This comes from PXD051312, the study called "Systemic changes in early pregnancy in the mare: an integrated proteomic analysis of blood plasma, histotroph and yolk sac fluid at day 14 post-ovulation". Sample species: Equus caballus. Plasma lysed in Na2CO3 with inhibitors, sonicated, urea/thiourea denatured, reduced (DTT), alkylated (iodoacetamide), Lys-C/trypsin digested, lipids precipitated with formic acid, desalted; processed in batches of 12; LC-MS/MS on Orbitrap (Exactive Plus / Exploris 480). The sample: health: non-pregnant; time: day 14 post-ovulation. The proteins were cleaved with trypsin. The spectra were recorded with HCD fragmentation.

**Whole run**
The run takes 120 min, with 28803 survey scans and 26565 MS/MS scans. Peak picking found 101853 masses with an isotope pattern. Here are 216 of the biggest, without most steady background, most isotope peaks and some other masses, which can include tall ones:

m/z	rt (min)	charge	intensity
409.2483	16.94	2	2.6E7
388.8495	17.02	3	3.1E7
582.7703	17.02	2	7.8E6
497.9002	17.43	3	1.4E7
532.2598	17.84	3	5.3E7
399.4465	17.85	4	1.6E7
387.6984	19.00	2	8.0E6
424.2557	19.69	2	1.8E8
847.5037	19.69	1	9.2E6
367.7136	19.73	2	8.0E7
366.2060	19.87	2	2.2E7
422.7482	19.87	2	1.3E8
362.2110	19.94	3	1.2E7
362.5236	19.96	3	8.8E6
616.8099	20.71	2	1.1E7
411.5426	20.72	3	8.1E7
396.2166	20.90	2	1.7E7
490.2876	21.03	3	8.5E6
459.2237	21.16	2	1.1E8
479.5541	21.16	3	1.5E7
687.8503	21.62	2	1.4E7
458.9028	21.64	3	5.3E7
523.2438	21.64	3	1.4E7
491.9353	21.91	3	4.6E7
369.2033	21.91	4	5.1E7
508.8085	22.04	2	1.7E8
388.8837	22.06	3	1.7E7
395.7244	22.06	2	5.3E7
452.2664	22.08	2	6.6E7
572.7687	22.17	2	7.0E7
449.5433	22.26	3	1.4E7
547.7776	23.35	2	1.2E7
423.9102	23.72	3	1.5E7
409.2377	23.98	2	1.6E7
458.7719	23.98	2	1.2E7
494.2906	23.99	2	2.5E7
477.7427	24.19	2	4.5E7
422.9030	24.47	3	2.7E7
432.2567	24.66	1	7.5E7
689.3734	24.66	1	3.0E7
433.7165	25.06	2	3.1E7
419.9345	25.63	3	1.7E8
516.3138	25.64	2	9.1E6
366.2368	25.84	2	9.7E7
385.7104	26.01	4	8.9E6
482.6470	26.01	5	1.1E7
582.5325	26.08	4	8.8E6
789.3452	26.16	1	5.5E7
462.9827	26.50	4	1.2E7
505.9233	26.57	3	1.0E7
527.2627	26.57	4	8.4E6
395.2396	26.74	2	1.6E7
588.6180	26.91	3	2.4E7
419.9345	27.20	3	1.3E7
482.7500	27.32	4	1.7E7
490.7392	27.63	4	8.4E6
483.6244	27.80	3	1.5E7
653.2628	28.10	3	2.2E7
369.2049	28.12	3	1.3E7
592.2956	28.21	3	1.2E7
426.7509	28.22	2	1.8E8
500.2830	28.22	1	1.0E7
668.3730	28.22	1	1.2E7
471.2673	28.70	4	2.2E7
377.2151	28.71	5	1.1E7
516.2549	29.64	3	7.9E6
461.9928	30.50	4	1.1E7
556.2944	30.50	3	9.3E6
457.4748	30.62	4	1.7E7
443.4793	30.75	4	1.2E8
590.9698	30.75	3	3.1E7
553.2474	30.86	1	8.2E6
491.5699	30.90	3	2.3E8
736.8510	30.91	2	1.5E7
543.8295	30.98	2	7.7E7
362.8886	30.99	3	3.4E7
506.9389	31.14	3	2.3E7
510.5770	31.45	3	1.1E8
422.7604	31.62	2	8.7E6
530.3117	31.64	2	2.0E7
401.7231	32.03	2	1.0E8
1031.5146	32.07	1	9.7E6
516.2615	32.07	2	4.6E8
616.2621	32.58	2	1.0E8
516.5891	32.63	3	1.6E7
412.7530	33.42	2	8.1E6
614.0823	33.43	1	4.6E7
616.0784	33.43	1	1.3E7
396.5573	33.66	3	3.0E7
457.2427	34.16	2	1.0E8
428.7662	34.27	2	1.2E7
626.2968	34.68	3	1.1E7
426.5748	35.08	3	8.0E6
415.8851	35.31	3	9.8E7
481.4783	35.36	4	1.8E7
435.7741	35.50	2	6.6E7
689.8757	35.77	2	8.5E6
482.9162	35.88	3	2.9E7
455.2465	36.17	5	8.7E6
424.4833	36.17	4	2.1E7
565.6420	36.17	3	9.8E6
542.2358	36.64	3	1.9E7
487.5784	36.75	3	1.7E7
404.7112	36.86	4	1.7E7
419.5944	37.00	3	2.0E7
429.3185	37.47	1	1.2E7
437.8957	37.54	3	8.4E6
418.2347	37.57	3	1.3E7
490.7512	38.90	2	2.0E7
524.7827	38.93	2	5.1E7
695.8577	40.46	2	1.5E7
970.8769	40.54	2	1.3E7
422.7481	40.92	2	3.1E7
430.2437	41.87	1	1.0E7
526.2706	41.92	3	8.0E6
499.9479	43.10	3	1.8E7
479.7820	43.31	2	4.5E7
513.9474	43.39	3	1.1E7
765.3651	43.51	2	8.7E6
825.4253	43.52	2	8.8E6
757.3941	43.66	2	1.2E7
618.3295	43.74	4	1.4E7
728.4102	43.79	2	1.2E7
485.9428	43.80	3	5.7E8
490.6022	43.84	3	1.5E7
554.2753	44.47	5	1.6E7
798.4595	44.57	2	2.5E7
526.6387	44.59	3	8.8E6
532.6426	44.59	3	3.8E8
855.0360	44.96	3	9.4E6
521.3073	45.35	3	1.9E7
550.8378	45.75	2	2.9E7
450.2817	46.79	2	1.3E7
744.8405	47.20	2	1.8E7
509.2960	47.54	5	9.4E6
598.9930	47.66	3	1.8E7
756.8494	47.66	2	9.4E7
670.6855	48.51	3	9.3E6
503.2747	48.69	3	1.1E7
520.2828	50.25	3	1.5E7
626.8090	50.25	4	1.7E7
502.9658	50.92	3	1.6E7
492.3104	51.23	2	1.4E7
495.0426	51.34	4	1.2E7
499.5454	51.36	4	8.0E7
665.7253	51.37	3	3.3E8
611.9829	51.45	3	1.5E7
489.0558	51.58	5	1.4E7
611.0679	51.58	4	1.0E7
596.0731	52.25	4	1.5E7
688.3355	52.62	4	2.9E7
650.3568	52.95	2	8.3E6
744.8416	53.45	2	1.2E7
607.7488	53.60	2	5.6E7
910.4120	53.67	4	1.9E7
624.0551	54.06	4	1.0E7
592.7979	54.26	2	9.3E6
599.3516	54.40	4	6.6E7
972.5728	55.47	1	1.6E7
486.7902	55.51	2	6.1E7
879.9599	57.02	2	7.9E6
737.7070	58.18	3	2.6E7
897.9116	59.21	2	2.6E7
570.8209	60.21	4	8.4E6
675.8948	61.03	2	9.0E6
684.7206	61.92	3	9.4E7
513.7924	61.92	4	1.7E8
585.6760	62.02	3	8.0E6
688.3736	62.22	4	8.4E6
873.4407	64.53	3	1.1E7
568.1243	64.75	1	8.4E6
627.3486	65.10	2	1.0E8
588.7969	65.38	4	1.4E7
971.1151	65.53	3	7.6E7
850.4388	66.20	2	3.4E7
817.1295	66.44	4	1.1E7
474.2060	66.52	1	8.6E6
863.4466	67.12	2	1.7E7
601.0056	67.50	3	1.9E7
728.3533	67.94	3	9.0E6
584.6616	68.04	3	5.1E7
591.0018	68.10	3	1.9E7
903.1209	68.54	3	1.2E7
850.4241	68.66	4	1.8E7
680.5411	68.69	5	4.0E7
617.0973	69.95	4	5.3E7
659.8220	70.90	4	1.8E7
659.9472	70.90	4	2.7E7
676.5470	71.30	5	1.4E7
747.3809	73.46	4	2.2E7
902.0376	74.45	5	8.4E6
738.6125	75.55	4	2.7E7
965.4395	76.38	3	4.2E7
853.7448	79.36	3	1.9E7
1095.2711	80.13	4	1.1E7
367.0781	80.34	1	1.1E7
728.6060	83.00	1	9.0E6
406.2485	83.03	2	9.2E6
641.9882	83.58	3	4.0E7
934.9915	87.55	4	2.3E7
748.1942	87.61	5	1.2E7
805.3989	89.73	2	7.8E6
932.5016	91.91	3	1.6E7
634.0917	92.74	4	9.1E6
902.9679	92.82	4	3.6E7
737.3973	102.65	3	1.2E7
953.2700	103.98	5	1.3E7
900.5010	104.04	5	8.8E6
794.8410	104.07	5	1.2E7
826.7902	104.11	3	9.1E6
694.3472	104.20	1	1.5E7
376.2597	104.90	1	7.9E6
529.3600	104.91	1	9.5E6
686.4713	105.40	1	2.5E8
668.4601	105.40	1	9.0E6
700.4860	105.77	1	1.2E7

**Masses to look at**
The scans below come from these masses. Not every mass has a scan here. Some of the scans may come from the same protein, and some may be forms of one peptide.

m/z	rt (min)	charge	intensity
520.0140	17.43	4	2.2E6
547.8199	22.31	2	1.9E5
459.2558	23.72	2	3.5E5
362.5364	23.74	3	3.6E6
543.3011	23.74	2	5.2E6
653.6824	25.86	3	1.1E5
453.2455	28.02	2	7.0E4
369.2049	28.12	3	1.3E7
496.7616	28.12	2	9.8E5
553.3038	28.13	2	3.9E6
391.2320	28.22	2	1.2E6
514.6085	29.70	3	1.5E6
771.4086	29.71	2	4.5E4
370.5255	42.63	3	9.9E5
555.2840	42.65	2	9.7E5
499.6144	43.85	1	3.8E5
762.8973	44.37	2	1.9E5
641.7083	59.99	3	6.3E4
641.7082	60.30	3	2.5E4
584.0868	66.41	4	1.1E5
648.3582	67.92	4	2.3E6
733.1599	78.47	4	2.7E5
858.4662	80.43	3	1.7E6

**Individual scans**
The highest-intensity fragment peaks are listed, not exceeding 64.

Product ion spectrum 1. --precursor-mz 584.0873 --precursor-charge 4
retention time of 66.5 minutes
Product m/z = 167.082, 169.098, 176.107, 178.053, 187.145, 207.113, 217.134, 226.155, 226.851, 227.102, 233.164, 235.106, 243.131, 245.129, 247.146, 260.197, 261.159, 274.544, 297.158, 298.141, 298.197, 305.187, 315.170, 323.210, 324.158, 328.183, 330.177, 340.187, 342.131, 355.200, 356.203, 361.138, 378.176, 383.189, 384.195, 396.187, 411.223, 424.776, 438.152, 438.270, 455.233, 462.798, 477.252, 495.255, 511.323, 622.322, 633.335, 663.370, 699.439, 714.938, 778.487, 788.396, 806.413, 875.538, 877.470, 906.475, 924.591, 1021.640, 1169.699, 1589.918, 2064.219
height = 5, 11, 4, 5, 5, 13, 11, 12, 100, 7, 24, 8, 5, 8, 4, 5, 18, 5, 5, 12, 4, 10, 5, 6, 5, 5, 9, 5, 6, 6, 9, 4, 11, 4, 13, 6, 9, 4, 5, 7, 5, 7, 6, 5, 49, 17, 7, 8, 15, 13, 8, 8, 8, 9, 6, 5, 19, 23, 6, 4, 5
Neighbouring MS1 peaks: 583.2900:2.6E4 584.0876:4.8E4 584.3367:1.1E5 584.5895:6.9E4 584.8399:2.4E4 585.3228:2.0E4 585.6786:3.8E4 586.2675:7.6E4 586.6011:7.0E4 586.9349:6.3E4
Annotated peaks:
260.197,y_2 +LK
699.439,y_6
924.591,y_8 +PK
462.798,y_8++
1021.640,y_9 +P
511.323,y_9++
714.938,y_12++ +FIF
169.098,b_2 +AP
298.141,b_3 +E
411.223,b_4 +L
622.322,b_7 +PGG
806.413,b_9 +PS
788.396,b_9-H2O
323.210,internal-PPK
340.187,internal-PEL
396.187,internal-PGGPS
495.255,internal-PGGPSV
Ranked matches: {"APELPGGPSVFIFPPKPKDVLK": 0.90}
Protein: Immunoglobulin heavy constant mu (IGHM, H9GZQ9)

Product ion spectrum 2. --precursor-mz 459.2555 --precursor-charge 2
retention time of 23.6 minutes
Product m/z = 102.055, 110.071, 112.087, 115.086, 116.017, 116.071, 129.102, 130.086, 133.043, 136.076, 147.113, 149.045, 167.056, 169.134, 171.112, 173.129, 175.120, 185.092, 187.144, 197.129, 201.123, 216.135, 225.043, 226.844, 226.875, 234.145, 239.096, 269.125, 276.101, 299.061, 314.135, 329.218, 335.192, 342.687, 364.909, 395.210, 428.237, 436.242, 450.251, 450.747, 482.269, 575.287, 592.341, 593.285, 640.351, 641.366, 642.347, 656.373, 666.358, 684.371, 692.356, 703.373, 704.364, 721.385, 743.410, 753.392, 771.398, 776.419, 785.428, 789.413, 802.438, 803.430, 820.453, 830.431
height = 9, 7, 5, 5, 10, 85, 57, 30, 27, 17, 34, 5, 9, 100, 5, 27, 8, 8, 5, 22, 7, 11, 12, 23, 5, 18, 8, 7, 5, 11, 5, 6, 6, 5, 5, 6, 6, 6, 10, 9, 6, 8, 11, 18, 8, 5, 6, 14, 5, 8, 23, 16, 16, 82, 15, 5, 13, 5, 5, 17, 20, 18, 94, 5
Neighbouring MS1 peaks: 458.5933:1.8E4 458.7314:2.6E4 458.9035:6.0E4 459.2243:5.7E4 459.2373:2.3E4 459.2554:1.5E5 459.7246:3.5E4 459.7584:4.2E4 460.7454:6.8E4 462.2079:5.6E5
Annotated peaks:
147.113,y_1 +K
234.145,y_2 +S
335.192,y_3 +T
436.242,y_4 +T
592.341,y_5 +R
721.385,y_6 +E
820.453,y_7 +V
197.129,b_2 +PV
482.269,b_4 +ER
684.371,b_6 +TT
342.687,b_6++
771.398,b_7 +S
129.102,y_1-H2O
130.086,y_1-NH3
216.135,y_2-H2O
703.373,y_6-H2O
704.364,y_6-NH3
802.438,y_7-H2O
803.430,y_7-NH3
666.358,b_6-H2O
753.392,b_7-H2O
169.134,a_2
656.373,a_6
743.410,a_7
450.251,p-H2O++
450.747,p-NH3++
102.055,imm. E
112.087,imm. R-NH3
Ranked matches: {"PVERTTSK": 0.99}
Protein: Immunoglobulin heavy constant mu (IGHM, H9GZQ9)

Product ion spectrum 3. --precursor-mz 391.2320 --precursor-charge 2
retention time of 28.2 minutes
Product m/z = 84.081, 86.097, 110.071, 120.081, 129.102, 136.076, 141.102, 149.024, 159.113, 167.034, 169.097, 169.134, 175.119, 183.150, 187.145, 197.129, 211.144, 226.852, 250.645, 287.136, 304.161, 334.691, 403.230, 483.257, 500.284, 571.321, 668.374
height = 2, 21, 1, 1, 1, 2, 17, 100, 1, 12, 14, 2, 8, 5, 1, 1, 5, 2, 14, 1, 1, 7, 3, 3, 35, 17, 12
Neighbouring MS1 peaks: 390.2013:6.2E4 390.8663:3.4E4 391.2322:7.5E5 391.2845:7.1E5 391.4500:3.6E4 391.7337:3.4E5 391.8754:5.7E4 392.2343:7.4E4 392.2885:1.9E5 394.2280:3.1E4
Annotated peaks:
175.119,y_1 +R
304.161,y_2 +E
403.230,y_3 +V
500.284,y_4 +P
250.645,y_4++
571.321,y_5 +A
668.374,y_6 +P
334.691,y_6++
211.144,b_2 +LP
287.136,y_2-NH3
483.257,y_4-NH3
183.150,a_2
141.102,internal-PA-CO
169.097,internal-PA
169.134,internal-PV-CO
197.129,internal-PV
86.097,imm. L/I
Ranked matches: {"LPAPVER": 0.99}
Protein: Immunoglobulin heavy constant mu (IGHM, H9GZQ9)

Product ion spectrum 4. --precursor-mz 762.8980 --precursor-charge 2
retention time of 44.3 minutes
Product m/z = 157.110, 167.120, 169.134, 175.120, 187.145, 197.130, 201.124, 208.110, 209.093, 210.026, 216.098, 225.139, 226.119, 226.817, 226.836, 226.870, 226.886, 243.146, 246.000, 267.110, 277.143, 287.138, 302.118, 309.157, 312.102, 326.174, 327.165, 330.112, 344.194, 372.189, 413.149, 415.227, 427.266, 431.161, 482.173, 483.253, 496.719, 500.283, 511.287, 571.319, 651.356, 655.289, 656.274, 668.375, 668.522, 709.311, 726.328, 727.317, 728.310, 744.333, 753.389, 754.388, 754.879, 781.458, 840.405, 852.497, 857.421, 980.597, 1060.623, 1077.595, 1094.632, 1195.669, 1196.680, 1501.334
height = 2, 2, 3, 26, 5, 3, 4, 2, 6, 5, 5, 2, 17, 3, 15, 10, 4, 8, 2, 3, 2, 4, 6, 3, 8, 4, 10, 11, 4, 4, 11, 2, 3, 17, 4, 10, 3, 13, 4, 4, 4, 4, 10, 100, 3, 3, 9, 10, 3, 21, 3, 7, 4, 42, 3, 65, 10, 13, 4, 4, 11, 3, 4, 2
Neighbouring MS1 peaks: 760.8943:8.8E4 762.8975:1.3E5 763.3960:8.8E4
Compared with scan 3, the neutral mass is about 743.33 Da heavier. The peaks in common include scan 3's y_1, y_4, y_5 and y_6.
Annotated peaks:
175.120,y_1 +R
500.283,y_4 +PVE
571.319,y_5 +A
668.375,y_6 +P
781.458,y_7 +L
852.497,y_8 +A
980.597,y_9 +K
1094.632,y_10 +N
1195.669,y_11 +T
330.112,b_3 +C[Pyro-carbamidomethyl]SV
431.161,b_4 +T
744.333,b_7 +NKA
857.421,b_8 +L
157.110,y_1-H2O
287.138,y_2-NH3
483.253,y_4-NH3
312.102,b_3-H2O
413.149,b_4-H2O
655.289,b_6-H2O
656.274,b_6-NH3
726.328,b_7-H2O
727.317,b_7-NH3
302.118,a_3
754.388,p-NH3++
169.134,internal-PV-CO
197.130,internal-PV
201.124,internal-VT
216.098,internal-TN
243.146,internal-NK
326.174,internal-PVE
344.194,internal-TNK
415.227,internal-TNKA
427.266,internal-NKAL
1196.680,y_11 isotope
Ranked matches: {"C[Pyro-carbamidomethyl]SVTNKALPAPVER": 0.70, "anything else": 0.30}
Protein: Immunoglobulin heavy constant mu (IGHM, H9GZQ9), if the peptide is right

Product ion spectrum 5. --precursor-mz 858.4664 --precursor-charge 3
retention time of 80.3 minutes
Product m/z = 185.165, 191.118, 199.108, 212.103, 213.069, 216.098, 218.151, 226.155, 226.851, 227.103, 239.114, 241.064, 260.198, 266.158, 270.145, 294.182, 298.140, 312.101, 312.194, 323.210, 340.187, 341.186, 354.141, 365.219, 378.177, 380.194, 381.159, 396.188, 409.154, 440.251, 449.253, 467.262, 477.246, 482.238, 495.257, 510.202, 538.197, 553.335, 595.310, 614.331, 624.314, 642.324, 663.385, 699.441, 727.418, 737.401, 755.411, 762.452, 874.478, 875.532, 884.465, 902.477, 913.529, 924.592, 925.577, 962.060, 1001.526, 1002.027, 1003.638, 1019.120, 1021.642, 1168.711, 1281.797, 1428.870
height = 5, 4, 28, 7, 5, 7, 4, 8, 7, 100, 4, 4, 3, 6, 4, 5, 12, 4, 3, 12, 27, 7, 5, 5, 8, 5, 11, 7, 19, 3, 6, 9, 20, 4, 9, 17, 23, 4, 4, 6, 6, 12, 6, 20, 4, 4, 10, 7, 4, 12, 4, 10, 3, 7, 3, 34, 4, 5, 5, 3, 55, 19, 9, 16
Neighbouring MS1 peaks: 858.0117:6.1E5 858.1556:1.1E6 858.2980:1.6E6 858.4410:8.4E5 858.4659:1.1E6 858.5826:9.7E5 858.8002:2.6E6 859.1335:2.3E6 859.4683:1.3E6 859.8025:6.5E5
Relative to scan 1, this peptide measures about 240.06 Da heavier. The peaks in common include that scan's y_2, y_6, y_8 and y_9. Shifted by that mass: that scan's b_2 to 409.154 (b_4 here), b_3 to 538.197 (b_5 here).
Annotated peaks:
260.198,y_2 +LK
699.441,y_6
924.592,y_8 +PK
1021.642,y_9 +P
1168.711,y_10 +F
1281.797,y_11 +I
1428.870,y_12 +F
913.529,y_17++
962.060,y_18++ +P
241.064,b_2 +C[Pyro-carbamidomethyl]P
312.101,b_3 +A
409.154,b_4 +P
538.197,b_5 +E
1003.638,y_9-H2O
213.069,a_2
381.159,a_4
510.202,a_5
212.103,internal-PGG
298.140,internal-APE
323.210,internal-PPK
340.187,internal-PEL
396.188,internal-PGGPS
440.251,internal-PKDV
495.257,internal-PGGPSV
553.335,internal-PKDVL
663.385,internal-PPKPKD
Ranked matches: {"C[Pyro-carbamidomethyl]PAPELPGGPSVFIFPPKPKDVLK": 0.75, "anything else": 0.25}
Protein: Immunoglobulin heavy constant mu (IGHM, H9GZQ9), if the peptide is right

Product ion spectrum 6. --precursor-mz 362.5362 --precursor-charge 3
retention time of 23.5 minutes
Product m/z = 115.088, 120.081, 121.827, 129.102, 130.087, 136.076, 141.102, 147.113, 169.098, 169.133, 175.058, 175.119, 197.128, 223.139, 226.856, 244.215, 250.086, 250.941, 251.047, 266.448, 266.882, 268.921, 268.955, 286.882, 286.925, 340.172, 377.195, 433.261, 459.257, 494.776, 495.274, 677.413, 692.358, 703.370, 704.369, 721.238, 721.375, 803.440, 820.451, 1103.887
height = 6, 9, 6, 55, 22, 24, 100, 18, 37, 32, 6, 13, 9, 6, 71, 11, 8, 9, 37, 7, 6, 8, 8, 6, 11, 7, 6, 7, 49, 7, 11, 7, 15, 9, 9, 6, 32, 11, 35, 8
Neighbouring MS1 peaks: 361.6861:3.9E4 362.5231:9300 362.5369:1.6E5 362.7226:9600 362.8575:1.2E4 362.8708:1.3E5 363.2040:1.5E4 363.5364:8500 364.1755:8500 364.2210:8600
Against scan 2, the neutral mass is about 168.09 Da heavier. The two peak together, so the shorter may have broken off the longer in the ion source. The peaks in common include that scan's y_1, y_6 and y_7.
Annotated peaks:
147.113,y_1 +K
721.375,y_6
820.451,y_7 +V
459.257,y_8++ +P
494.776,y_9++ +A
169.098,b_2 +PA
129.102,y_1-H2O
130.087,y_1-NH3
703.370,y_6-H2O
704.369,y_6-NH3
141.102,a_2
169.133,internal-PV-CO
197.128,internal-PV
Ranked matches: {"PAPVERTTSK": 0.99}
Protein: Immunoglobulin heavy constant mu (IGHM, H9GZQ9)

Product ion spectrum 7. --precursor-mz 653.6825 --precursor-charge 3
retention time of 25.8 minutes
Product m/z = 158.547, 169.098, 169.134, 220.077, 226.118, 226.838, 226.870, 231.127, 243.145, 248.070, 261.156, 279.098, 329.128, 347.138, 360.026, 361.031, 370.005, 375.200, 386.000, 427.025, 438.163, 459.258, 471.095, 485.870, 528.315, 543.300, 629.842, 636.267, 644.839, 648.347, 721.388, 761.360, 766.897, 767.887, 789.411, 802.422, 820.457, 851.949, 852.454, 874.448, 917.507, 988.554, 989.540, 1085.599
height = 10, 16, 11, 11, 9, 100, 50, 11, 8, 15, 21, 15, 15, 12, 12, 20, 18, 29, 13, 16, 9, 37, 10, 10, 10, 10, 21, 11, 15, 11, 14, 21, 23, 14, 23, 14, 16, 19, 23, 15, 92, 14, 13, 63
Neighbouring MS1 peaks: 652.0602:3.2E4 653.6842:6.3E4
Relative to scan 6, the neutral mass is about 873.44 Da heavier. Shared peaks include that scan's y_6, y_7 and y_8++.
Annotated peaks:
721.388,y_6
820.457,y_7 +V
917.507,y_8 +P
459.258,y_8++
988.554,y_9 +A
1085.599,y_10 +P
543.300,y_10++
248.070,b_2 +C[Carbamidomethyl]S
347.138,b_3 +V
761.360,b_7
874.448,b_8 +L
329.128,b_3-H2O
220.077,a_2
Ranked matches: {"C[Carbamidomethyl]SVTNKALPAPVERTTSK": 0.90}
Protein: Immunoglobulin heavy constant mu (IGHM, H9GZQ9)

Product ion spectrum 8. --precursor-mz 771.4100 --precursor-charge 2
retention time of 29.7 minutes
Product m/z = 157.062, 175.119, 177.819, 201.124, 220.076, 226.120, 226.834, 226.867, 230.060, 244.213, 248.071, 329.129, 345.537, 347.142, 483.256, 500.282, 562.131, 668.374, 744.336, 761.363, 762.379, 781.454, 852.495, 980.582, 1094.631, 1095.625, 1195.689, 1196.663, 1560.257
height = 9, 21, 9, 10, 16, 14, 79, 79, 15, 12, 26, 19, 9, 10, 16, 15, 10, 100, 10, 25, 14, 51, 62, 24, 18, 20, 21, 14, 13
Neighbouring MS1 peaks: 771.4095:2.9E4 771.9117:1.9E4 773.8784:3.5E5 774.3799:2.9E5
Compared with scan 7, the neutral mass is about 417.22 Da lighter. The peaks in common include that scan's b_2, b_3 and b_7. Shifted by that mass: that scan's y_8 to 500.282 (y_4 here), y_10 to 668.374 (y_6 here).
Annotated peaks:
175.119,y_1 +R
500.282,y_4 +PVE
668.374,y_6 +PA
781.454,y_7 +L
852.495,y_8 +A
980.582,y_9 +K
1094.631,y_10 +N
1195.689,y_11 +T
248.071,b_2 +C[Carbamidomethyl]S
347.142,b_3 +V
761.363,b_7
483.256,y_4-NH3
230.060,b_2-H2O
329.129,b_3-H2O
744.336,b_7-NH3
220.076,a_2
201.124,internal-VT
1095.625,y_10 isotope
Ranked matches: {"C[Carbamidomethyl]SVTNKALPAPVER": 0.99}
Protein: Immunoglobulin heavy constant mu (IGHM, H9GZQ9)

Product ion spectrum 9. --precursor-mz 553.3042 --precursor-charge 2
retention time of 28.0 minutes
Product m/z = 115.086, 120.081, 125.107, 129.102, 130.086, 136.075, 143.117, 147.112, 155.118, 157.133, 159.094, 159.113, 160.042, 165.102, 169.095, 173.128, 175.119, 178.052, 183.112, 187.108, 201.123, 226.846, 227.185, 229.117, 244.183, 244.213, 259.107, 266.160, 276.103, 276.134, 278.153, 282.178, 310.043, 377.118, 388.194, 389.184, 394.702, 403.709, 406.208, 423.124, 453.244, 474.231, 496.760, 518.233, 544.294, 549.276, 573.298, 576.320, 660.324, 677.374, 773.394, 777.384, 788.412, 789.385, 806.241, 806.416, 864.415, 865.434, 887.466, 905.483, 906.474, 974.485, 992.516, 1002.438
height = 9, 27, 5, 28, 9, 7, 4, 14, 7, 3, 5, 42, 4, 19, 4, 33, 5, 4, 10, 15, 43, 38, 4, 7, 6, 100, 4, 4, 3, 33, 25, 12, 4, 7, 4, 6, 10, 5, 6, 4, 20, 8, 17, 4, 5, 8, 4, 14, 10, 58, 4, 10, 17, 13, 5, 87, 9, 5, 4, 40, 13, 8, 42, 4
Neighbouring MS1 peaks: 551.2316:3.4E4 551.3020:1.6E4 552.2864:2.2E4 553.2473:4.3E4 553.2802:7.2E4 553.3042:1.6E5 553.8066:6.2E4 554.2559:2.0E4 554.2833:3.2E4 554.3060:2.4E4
Annotated peaks:
147.112,y_1 +K
576.320,y_4 +SRW
677.374,y_5 +T
806.416,y_6 +E
403.709,y_6++
905.483,y_7 +V
453.244,y_7++
992.516,y_8 +S
496.760,y_8++
201.123,b_2 +LS
129.102,y_1-H2O
130.086,y_1-NH3
788.412,y_6-H2O
789.385,y_6-NH3
394.702,y_6-H2O++
887.466,y_7-H2O
183.112,b_2-H2O
282.178,b_3-H2O
173.128,a_2
544.294,p-H2O++
159.113,internal-SV-CO
169.095,internal-SV-H2O
187.108,internal-SV
229.117,internal-VE
474.231,internal-ETSR
159.094,imm. W
Ranked matches: {"LSVETSRWK": 0.99}
Protein: Immunoglobulin heavy constant mu (IGHM, H9GZQ9)

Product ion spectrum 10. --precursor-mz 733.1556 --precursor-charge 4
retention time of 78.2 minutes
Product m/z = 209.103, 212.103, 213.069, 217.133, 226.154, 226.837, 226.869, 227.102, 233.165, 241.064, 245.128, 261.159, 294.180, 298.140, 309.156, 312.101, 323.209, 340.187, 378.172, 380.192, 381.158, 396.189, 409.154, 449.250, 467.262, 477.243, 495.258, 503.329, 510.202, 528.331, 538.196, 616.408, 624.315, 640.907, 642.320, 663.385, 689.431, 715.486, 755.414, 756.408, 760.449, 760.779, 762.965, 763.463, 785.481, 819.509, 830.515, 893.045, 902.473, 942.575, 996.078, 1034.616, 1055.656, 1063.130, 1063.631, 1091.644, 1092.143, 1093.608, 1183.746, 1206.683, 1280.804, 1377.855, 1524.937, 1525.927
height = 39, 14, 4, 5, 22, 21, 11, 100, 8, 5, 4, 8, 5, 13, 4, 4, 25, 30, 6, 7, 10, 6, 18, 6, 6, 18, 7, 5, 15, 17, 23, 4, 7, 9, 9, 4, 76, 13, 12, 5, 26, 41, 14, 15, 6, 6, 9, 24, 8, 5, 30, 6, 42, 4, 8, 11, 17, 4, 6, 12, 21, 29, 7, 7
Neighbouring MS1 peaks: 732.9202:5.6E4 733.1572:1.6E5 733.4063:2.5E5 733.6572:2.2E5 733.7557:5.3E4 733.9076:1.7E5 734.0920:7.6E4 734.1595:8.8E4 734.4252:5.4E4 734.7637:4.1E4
Annotated peaks:
503.329,y_4
616.408,y_5 +L
715.486,y_6 +V
830.515,y_7 +D
1055.656,y_9 +PK
528.331,y_9++
1183.746,y_10 +K
1280.804,y_11 +P
640.907,y_11++
1377.855,y_12 +P
689.431,y_12++
1524.937,y_13 +F
762.965,y_13++
819.509,y_14++ +I
893.045,y_15++ +F
942.575,y_16++ +V
1034.616,y_18++ +PS
1063.130,y_19++ +G
1091.644,y_20++ +G
760.449,y_21+++ +P
241.064,b_2 +C[Pyro-carbamidomethyl]P
312.101,b_3 +A
409.154,b_4 +P
538.196,b_5 +E
245.128,y_2-NH3
213.069,a_2
381.158,a_4
510.202,a_5
212.103,internal-PGG
226.154,internal-PK
227.102,internal-PE
233.165,internal-FI-CO
261.159,internal-FI
298.140,internal-APE
309.156,internal-PGGP
323.209,internal-PPK
340.187,internal-PEL
396.189,internal-PGGPS
495.258,internal-PGGPSV
663.385,internal-PPKPKD
760.779,y_21+++ isotope
763.463,y_13++ isotope
1063.631,y_19++ isotope
1092.143,y_20++ isotope
1525.927,y_13 isotope
Ranked matches: {"C[Pyro-carbamidomethyl]PAPELPGGPSVFIFPPKPKDVLKISR": 0.75, "anything else": 0.25}
Protein: Immunoglobulin heavy constant mu (IGHM, H9GZQ9), if the peptide is right

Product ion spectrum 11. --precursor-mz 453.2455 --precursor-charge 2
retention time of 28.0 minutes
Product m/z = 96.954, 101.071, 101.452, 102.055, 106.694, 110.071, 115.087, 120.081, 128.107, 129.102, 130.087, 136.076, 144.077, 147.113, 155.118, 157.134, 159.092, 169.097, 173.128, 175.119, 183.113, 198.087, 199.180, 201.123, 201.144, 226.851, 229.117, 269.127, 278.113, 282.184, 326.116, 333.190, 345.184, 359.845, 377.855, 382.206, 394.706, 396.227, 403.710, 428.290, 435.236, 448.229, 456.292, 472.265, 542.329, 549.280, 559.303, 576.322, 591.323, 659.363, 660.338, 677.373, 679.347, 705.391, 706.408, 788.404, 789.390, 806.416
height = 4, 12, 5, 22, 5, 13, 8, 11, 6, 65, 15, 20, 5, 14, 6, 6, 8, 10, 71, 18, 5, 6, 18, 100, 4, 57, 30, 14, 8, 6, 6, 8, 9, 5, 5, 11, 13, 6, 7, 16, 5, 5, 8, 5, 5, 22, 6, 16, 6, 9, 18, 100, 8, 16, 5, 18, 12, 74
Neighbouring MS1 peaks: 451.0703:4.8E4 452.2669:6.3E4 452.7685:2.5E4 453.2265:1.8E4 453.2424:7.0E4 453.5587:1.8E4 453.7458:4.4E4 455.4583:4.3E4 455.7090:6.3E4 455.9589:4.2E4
Against scan 9, the neutral mass is about 200.12 Da lighter. Shared peaks include that scan's y_1, y_4, y_5, y_6 and y_6++.
Annotated peaks:
147.113,y_1 +K
333.190,y_2 +W
576.322,y_4 +SR
677.373,y_5 +T
806.416,y_6 +E
403.710,y_6++
229.117,b_2 +VE
129.102,y_1-H2O
130.087,y_1-NH3
472.265,y_3-NH3
559.303,y_4-NH3
659.363,y_5-H2O
660.338,y_5-NH3
788.404,y_6-H2O
789.390,y_6-NH3
394.706,y_6-H2O++
201.123,a_2
102.055,imm. E
159.092,imm. W
Ranked matches: {"VETSRWK": 0.99}
Protein: Immunoglobulin heavy constant mu (IGHM, H9GZQ9)

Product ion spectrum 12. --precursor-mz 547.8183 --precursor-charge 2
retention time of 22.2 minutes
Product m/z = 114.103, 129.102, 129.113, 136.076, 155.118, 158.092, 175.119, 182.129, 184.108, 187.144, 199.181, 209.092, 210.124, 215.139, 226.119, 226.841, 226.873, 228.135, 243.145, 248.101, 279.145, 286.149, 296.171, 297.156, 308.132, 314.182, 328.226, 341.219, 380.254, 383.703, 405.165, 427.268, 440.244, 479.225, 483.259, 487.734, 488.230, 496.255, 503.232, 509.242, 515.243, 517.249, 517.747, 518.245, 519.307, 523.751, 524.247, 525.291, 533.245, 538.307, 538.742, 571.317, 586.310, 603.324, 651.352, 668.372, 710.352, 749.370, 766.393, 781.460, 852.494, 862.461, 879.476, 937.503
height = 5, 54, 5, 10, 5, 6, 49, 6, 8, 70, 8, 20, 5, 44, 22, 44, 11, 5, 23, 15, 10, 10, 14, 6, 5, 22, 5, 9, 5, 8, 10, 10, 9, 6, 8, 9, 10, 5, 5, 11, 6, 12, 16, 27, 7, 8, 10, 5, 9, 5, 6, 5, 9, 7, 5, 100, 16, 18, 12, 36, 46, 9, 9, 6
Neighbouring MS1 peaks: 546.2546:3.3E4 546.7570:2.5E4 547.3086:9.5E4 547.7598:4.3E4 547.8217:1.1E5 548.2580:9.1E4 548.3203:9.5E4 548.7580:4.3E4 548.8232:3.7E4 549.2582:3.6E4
Compared with scan 3, this peptide measures about 313.17 Da heavier. The peaks in common include scan 3's y_1, y_5 and y_6.
Annotated peaks:
175.119,y_1 +R
571.317,y_5
668.372,y_6 +P
781.460,y_7 +L
852.494,y_8 +A
243.145,b_2 +NK
314.182,b_3 +A
427.268,b_4 +L
158.092,y_1-NH3
286.149,y_2-H2O
483.259,y_4-NH3
651.352,y_6-NH3
226.119,b_2-NH3
296.171,b_3-H2O
297.156,b_3-NH3
129.113,imm. R
Ranked matches: {"NKALPAPVER": 0.99}
Protein: Immunoglobulin heavy constant mu (IGHM, H9GZQ9)

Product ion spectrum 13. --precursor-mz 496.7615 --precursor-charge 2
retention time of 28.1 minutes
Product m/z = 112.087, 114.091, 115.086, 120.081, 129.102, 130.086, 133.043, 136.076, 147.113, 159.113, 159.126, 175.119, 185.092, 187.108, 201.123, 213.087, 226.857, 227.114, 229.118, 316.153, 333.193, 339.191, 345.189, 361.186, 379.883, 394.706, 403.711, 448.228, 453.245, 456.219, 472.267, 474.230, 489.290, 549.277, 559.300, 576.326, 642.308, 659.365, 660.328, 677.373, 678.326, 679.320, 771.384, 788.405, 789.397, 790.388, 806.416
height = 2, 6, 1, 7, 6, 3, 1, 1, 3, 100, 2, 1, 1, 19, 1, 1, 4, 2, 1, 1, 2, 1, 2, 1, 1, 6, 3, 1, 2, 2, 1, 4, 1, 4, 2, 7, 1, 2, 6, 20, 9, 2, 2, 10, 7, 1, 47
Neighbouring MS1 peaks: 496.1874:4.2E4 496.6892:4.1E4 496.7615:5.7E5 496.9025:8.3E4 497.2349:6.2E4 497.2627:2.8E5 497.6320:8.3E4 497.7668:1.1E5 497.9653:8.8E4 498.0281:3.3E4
Compared with scan 11, this peptide measures about 87.03 Da heavier. The peaks in common include scan 11's y_1, y_2, y_4, y_5, y_6 and y_6++. Moved by the same mass: that scan's b_2 to 316.153 (b_3 here).
Annotated peaks:
147.113,y_1 +K
333.193,y_2 +W
489.290,y_3 +R
576.326,y_4 +S
677.373,y_5 +T
339.191,y_5++
806.416,y_6 +E
403.711,y_6++
453.245,y_7++ +V
187.108,b_2 +SV
316.153,b_3 +E
660.328,b_6 +TSR
129.102,y_1-H2O
130.086,y_1-NH3
472.267,y_3-NH3
559.300,y_4-NH3
659.365,y_5-H2O
788.405,y_6-H2O
789.397,y_6-NH3
394.706,y_6-H2O++
159.113,a_2
201.123,internal-VE-CO
229.118,internal-VE
345.189,internal-TSR
474.230,internal-ETSR
112.087,imm. R-NH3
Ranked matches: {"SVETSRWK": 0.99}
Protein: Immunoglobulin heavy constant mu (IGHM, H9GZQ9)

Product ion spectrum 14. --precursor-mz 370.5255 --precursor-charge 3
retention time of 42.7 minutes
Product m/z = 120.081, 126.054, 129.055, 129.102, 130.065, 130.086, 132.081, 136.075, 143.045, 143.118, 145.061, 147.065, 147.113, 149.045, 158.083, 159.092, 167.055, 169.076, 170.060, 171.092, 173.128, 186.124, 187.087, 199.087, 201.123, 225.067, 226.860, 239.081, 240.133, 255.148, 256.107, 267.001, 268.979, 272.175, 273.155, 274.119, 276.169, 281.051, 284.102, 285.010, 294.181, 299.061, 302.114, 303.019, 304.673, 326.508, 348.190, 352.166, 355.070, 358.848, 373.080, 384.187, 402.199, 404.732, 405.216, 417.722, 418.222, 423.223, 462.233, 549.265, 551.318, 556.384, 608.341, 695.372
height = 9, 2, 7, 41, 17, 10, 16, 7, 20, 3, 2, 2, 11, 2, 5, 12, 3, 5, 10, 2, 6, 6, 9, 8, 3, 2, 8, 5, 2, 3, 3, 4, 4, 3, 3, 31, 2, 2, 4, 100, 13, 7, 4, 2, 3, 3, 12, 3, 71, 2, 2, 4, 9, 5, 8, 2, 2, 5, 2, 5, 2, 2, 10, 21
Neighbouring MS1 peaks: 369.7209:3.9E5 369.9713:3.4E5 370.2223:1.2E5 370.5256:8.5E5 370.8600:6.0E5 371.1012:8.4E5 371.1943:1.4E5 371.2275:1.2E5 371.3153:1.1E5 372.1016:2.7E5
Annotated peaks:
147.113,y_1 +K
294.181,y_2 +F
423.223,y_3 +E
551.318,y_4 +K
608.341,y_5 +G
304.673,y_5++
695.372,y_6 +S
348.190,y_6++
404.732,y_7++ +L
302.114,b_2 +DW
129.102,y_1-H2O
130.086,y_1-NH3
276.169,y_2-H2O
405.216,y_3-H2O
284.102,b_2-H2O
274.119,a_2
273.155,internal-SGK
402.199,internal-SGKE
462.233,internal-GKEF
120.081,imm. F
159.092,imm. W
Ranked matches: {"DWLSGKEFK": 0.99}
Protein: Immunoglobulin heavy constant mu (IGHM, H9GZQ9)

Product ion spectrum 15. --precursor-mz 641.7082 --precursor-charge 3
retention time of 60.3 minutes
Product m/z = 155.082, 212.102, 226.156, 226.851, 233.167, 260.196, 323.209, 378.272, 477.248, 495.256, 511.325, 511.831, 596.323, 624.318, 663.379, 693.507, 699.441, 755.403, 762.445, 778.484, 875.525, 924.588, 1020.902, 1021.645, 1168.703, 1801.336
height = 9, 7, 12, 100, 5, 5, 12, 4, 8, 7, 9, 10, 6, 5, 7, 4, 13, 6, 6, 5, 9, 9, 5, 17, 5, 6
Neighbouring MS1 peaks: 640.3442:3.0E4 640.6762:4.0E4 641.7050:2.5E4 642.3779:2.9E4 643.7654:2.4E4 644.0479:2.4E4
Compared with scan 1, the neutral mass is about 410.22 Da lighter. Recurring here: scan 1's y_2, y_6, y_8, y_9 and y_9++. Shifted by that mass: that scan's b_7 to 212.102 (b_3 here).
Annotated peaks:
260.196,y_2 +LK
699.441,y_6
924.588,y_8 +PK
1021.645,y_9 +P
511.325,y_9++
1168.703,y_10 +F
155.082,b_2 +PG
212.102,b_3 +G
495.256,b_6 +PSV
755.403,b_8 +FI
477.248,b_6-H2O
624.318,b_7-H2O
323.209,internal-PPK
663.379,internal-PPKPKD
511.831,y_9++ isotope
Ranked matches: {"PGGPSVFIFPPKPKDVLK": 0.90}
Protein: Immunoglobulin heavy constant mu (IGHM, H9GZQ9)

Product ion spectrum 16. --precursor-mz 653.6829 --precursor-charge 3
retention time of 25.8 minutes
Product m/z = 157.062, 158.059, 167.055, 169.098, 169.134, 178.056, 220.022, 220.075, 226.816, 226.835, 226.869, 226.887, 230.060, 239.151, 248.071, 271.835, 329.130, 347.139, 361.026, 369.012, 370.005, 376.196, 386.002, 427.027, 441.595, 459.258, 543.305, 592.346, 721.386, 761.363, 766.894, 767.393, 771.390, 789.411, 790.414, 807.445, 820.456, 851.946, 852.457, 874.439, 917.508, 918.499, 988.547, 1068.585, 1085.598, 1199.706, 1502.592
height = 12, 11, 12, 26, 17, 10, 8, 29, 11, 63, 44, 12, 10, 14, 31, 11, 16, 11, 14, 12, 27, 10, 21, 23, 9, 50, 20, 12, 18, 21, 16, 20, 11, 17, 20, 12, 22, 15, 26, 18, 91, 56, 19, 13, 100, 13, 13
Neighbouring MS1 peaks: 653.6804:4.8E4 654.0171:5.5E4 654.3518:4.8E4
The same precursor as scan 7 and at about the same time. The peaks in common include scan 7's b_7, y_6, y_7, y_8, y_8++, y_9, y_10 and y_10++.
Annotated peaks:
592.346,y_5
721.386,y_6 +E
820.456,y_7 +V
917.508,y_8 +P
459.258,y_8++
988.547,y_9 +A
1085.598,y_10 +P
543.305,y_10++
248.071,b_2 +C[Carbamidomethyl]S
347.139,b_3 +V
761.363,b_7
230.060,b_2-H2O
329.130,b_3-H2O
220.075,a_2
169.098,internal-PA
Ranked matches: {"C[Carbamidomethyl]SVTNKALPAPVERTTSK": 0.99}
Protein: Immunoglobulin heavy constant mu (IGHM, H9GZQ9)

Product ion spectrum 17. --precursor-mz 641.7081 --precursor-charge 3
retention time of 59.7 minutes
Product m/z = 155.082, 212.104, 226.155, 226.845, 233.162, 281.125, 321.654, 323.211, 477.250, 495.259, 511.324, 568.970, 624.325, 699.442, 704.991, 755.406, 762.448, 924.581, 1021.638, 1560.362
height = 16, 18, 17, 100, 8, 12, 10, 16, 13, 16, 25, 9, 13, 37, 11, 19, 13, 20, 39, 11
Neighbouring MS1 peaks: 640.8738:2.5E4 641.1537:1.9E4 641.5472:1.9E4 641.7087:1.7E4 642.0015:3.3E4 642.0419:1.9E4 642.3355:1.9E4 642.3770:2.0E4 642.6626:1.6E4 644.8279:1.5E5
The same precursor as scan 15. Recurring here: that scan's b_2, b_3, b_6, b_8, y_6, y_8, y_9 and y_9++.
Annotated peaks:
699.442,y_6
924.581,y_8 +PK
1021.638,y_9 +P
511.324,y_9++
155.082,b_2 +PG
212.104,b_3 +G
495.259,b_6 +PSV
755.406,b_8 +FI
477.250,b_6-H2O
624.325,b_7-H2O
226.155,internal-PK
323.211,internal-PPK
Ranked matches: {"PGGPSVFIFPPKPKDVLK": 0.90}
Protein: Immunoglobulin heavy constant mu (IGHM, H9GZQ9)

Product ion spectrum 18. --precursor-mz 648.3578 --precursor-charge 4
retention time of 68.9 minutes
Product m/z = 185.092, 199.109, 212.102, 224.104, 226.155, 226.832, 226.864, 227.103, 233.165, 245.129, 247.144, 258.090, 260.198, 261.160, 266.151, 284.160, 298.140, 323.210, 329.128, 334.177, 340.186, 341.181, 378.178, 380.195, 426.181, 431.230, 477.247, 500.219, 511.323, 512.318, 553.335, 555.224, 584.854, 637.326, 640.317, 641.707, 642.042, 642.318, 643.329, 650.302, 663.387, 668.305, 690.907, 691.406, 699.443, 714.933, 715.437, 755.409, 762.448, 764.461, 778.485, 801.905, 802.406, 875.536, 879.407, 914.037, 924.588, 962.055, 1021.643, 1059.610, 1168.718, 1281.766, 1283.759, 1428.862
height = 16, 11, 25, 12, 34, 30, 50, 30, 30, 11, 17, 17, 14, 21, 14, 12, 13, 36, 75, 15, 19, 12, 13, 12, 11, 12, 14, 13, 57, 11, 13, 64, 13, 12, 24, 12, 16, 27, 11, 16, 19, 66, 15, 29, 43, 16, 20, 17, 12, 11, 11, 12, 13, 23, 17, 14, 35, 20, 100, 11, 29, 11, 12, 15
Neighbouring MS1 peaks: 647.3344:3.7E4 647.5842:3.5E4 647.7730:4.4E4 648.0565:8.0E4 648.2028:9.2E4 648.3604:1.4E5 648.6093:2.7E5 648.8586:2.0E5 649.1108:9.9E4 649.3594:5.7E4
Against scan 1, this peptide measures about 257.08 Da heavier. The peaks in common include that scan's y_2, y_6, y_8, y_9, y_9++ and y_12++. Moved by the same mass: scan 1's b_2 to 426.181 (b_4 here), b_3 to 555.224 (b_5 here), b_4 to 668.305 (b_6 here), b_7 to 879.407 (b_9 here).
Annotated peaks:
260.198,y_2 +LK
699.443,y_6
924.588,y_8 +PK
1021.643,y_9 +P
511.323,y_9++
1168.718,y_10 +F
584.854,y_10++
1428.862,y_12 +FI
714.933,y_12++
764.461,y_13++ +V
962.055,y_18++
641.707,y_18+++
258.090,b_2 +C[Carbamidomethyl]P
329.128,b_3 +A
426.181,b_4 +P
555.224,b_5 +E
668.305,b_6 +L
879.407,b_9 +PGG
650.302,b_6-H2O
185.092,internal-PS
199.109,internal-PE-CO
212.102,internal-PGG
226.155,internal-PK
227.103,internal-PE
233.165,internal-FI-CO
245.129,internal-FP
247.144,internal-VF
261.160,internal-FI
266.151,internal-PAP
284.160,internal-PSV
298.140,internal-APE
323.210,internal-PPK
334.177,internal-SVF
340.186,internal-PEL
341.181,internal-PKD
431.230,internal-PSVF
553.335,internal-PKDVL
642.042,y_18+++ isotope
715.437,y_12++ isotope
Ranked matches: {"C[Carbamidomethyl]PAPELPGGPSVFIFPPKPKDVLK": 0.99}
Protein: Immunoglobulin heavy constant mu (IGHM, H9GZQ9)

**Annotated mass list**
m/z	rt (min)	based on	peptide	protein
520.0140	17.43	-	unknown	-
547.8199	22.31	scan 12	NKALPAPVER	IGHM
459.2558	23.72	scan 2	PVERTTSK	IGHM
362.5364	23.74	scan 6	PAPVERTTSK	IGHM
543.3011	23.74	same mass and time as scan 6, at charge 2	PAPVERTTSK	IGHM
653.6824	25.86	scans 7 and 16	C[Carbamidomethyl]SVTNKALPAPVERTTSK	IGHM
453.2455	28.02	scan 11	VETSRWK	IGHM
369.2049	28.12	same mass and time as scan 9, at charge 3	LSVETSRWK	IGHM
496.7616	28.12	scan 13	SVETSRWK	IGHM
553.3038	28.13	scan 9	LSVETSRWK	IGHM
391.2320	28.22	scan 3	LPAPVER	IGHM
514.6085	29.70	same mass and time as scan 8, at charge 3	C[Carbamidomethyl]SVTNKALPAPVER	IGHM
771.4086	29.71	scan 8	C[Carbamidomethyl]SVTNKALPAPVER	IGHM
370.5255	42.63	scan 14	DWLSGKEFK	IGHM
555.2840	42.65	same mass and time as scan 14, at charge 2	DWLSGKEFK	IGHM
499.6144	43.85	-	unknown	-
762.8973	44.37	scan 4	C[Pyro-carbamidomethyl]SVTNKALPAPVER (uncertain)	IGHM, if the peptide is right
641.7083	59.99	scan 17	PGGPSVFIFPPKPKDVLK	IGHM
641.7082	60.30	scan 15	PGGPSVFIFPPKPKDVLK	IGHM
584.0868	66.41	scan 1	APELPGGPSVFIFPPKPKDVLK	IGHM
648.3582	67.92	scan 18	C[Carbamidomethyl]PAPELPGGPSVFIFPPKPKDVLK	IGHM
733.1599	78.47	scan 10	C[Pyro-carbamidomethyl]PAPELPGGPSVFIFPPKPKDVLKISR (uncertain)	IGHM, if the peptide is right
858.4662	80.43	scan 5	C[Pyro-carbamidomethyl]PAPELPGGPSVFIFPPKPKDVLK (uncertain)	IGHM, if the peptide is right

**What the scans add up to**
- Scans 1, 2, 3, 6, 7, 8, 9, 11, 12, 13, 14, 15, 16, 17 and 18: 13 peptides of Immunoglobulin heavy constant mu (IGHM, H9GZQ9). These scans cover residues 236-259, 319-345 and 419-427 of its 525 residues. Scans 4, 5 and 10 may belong here too.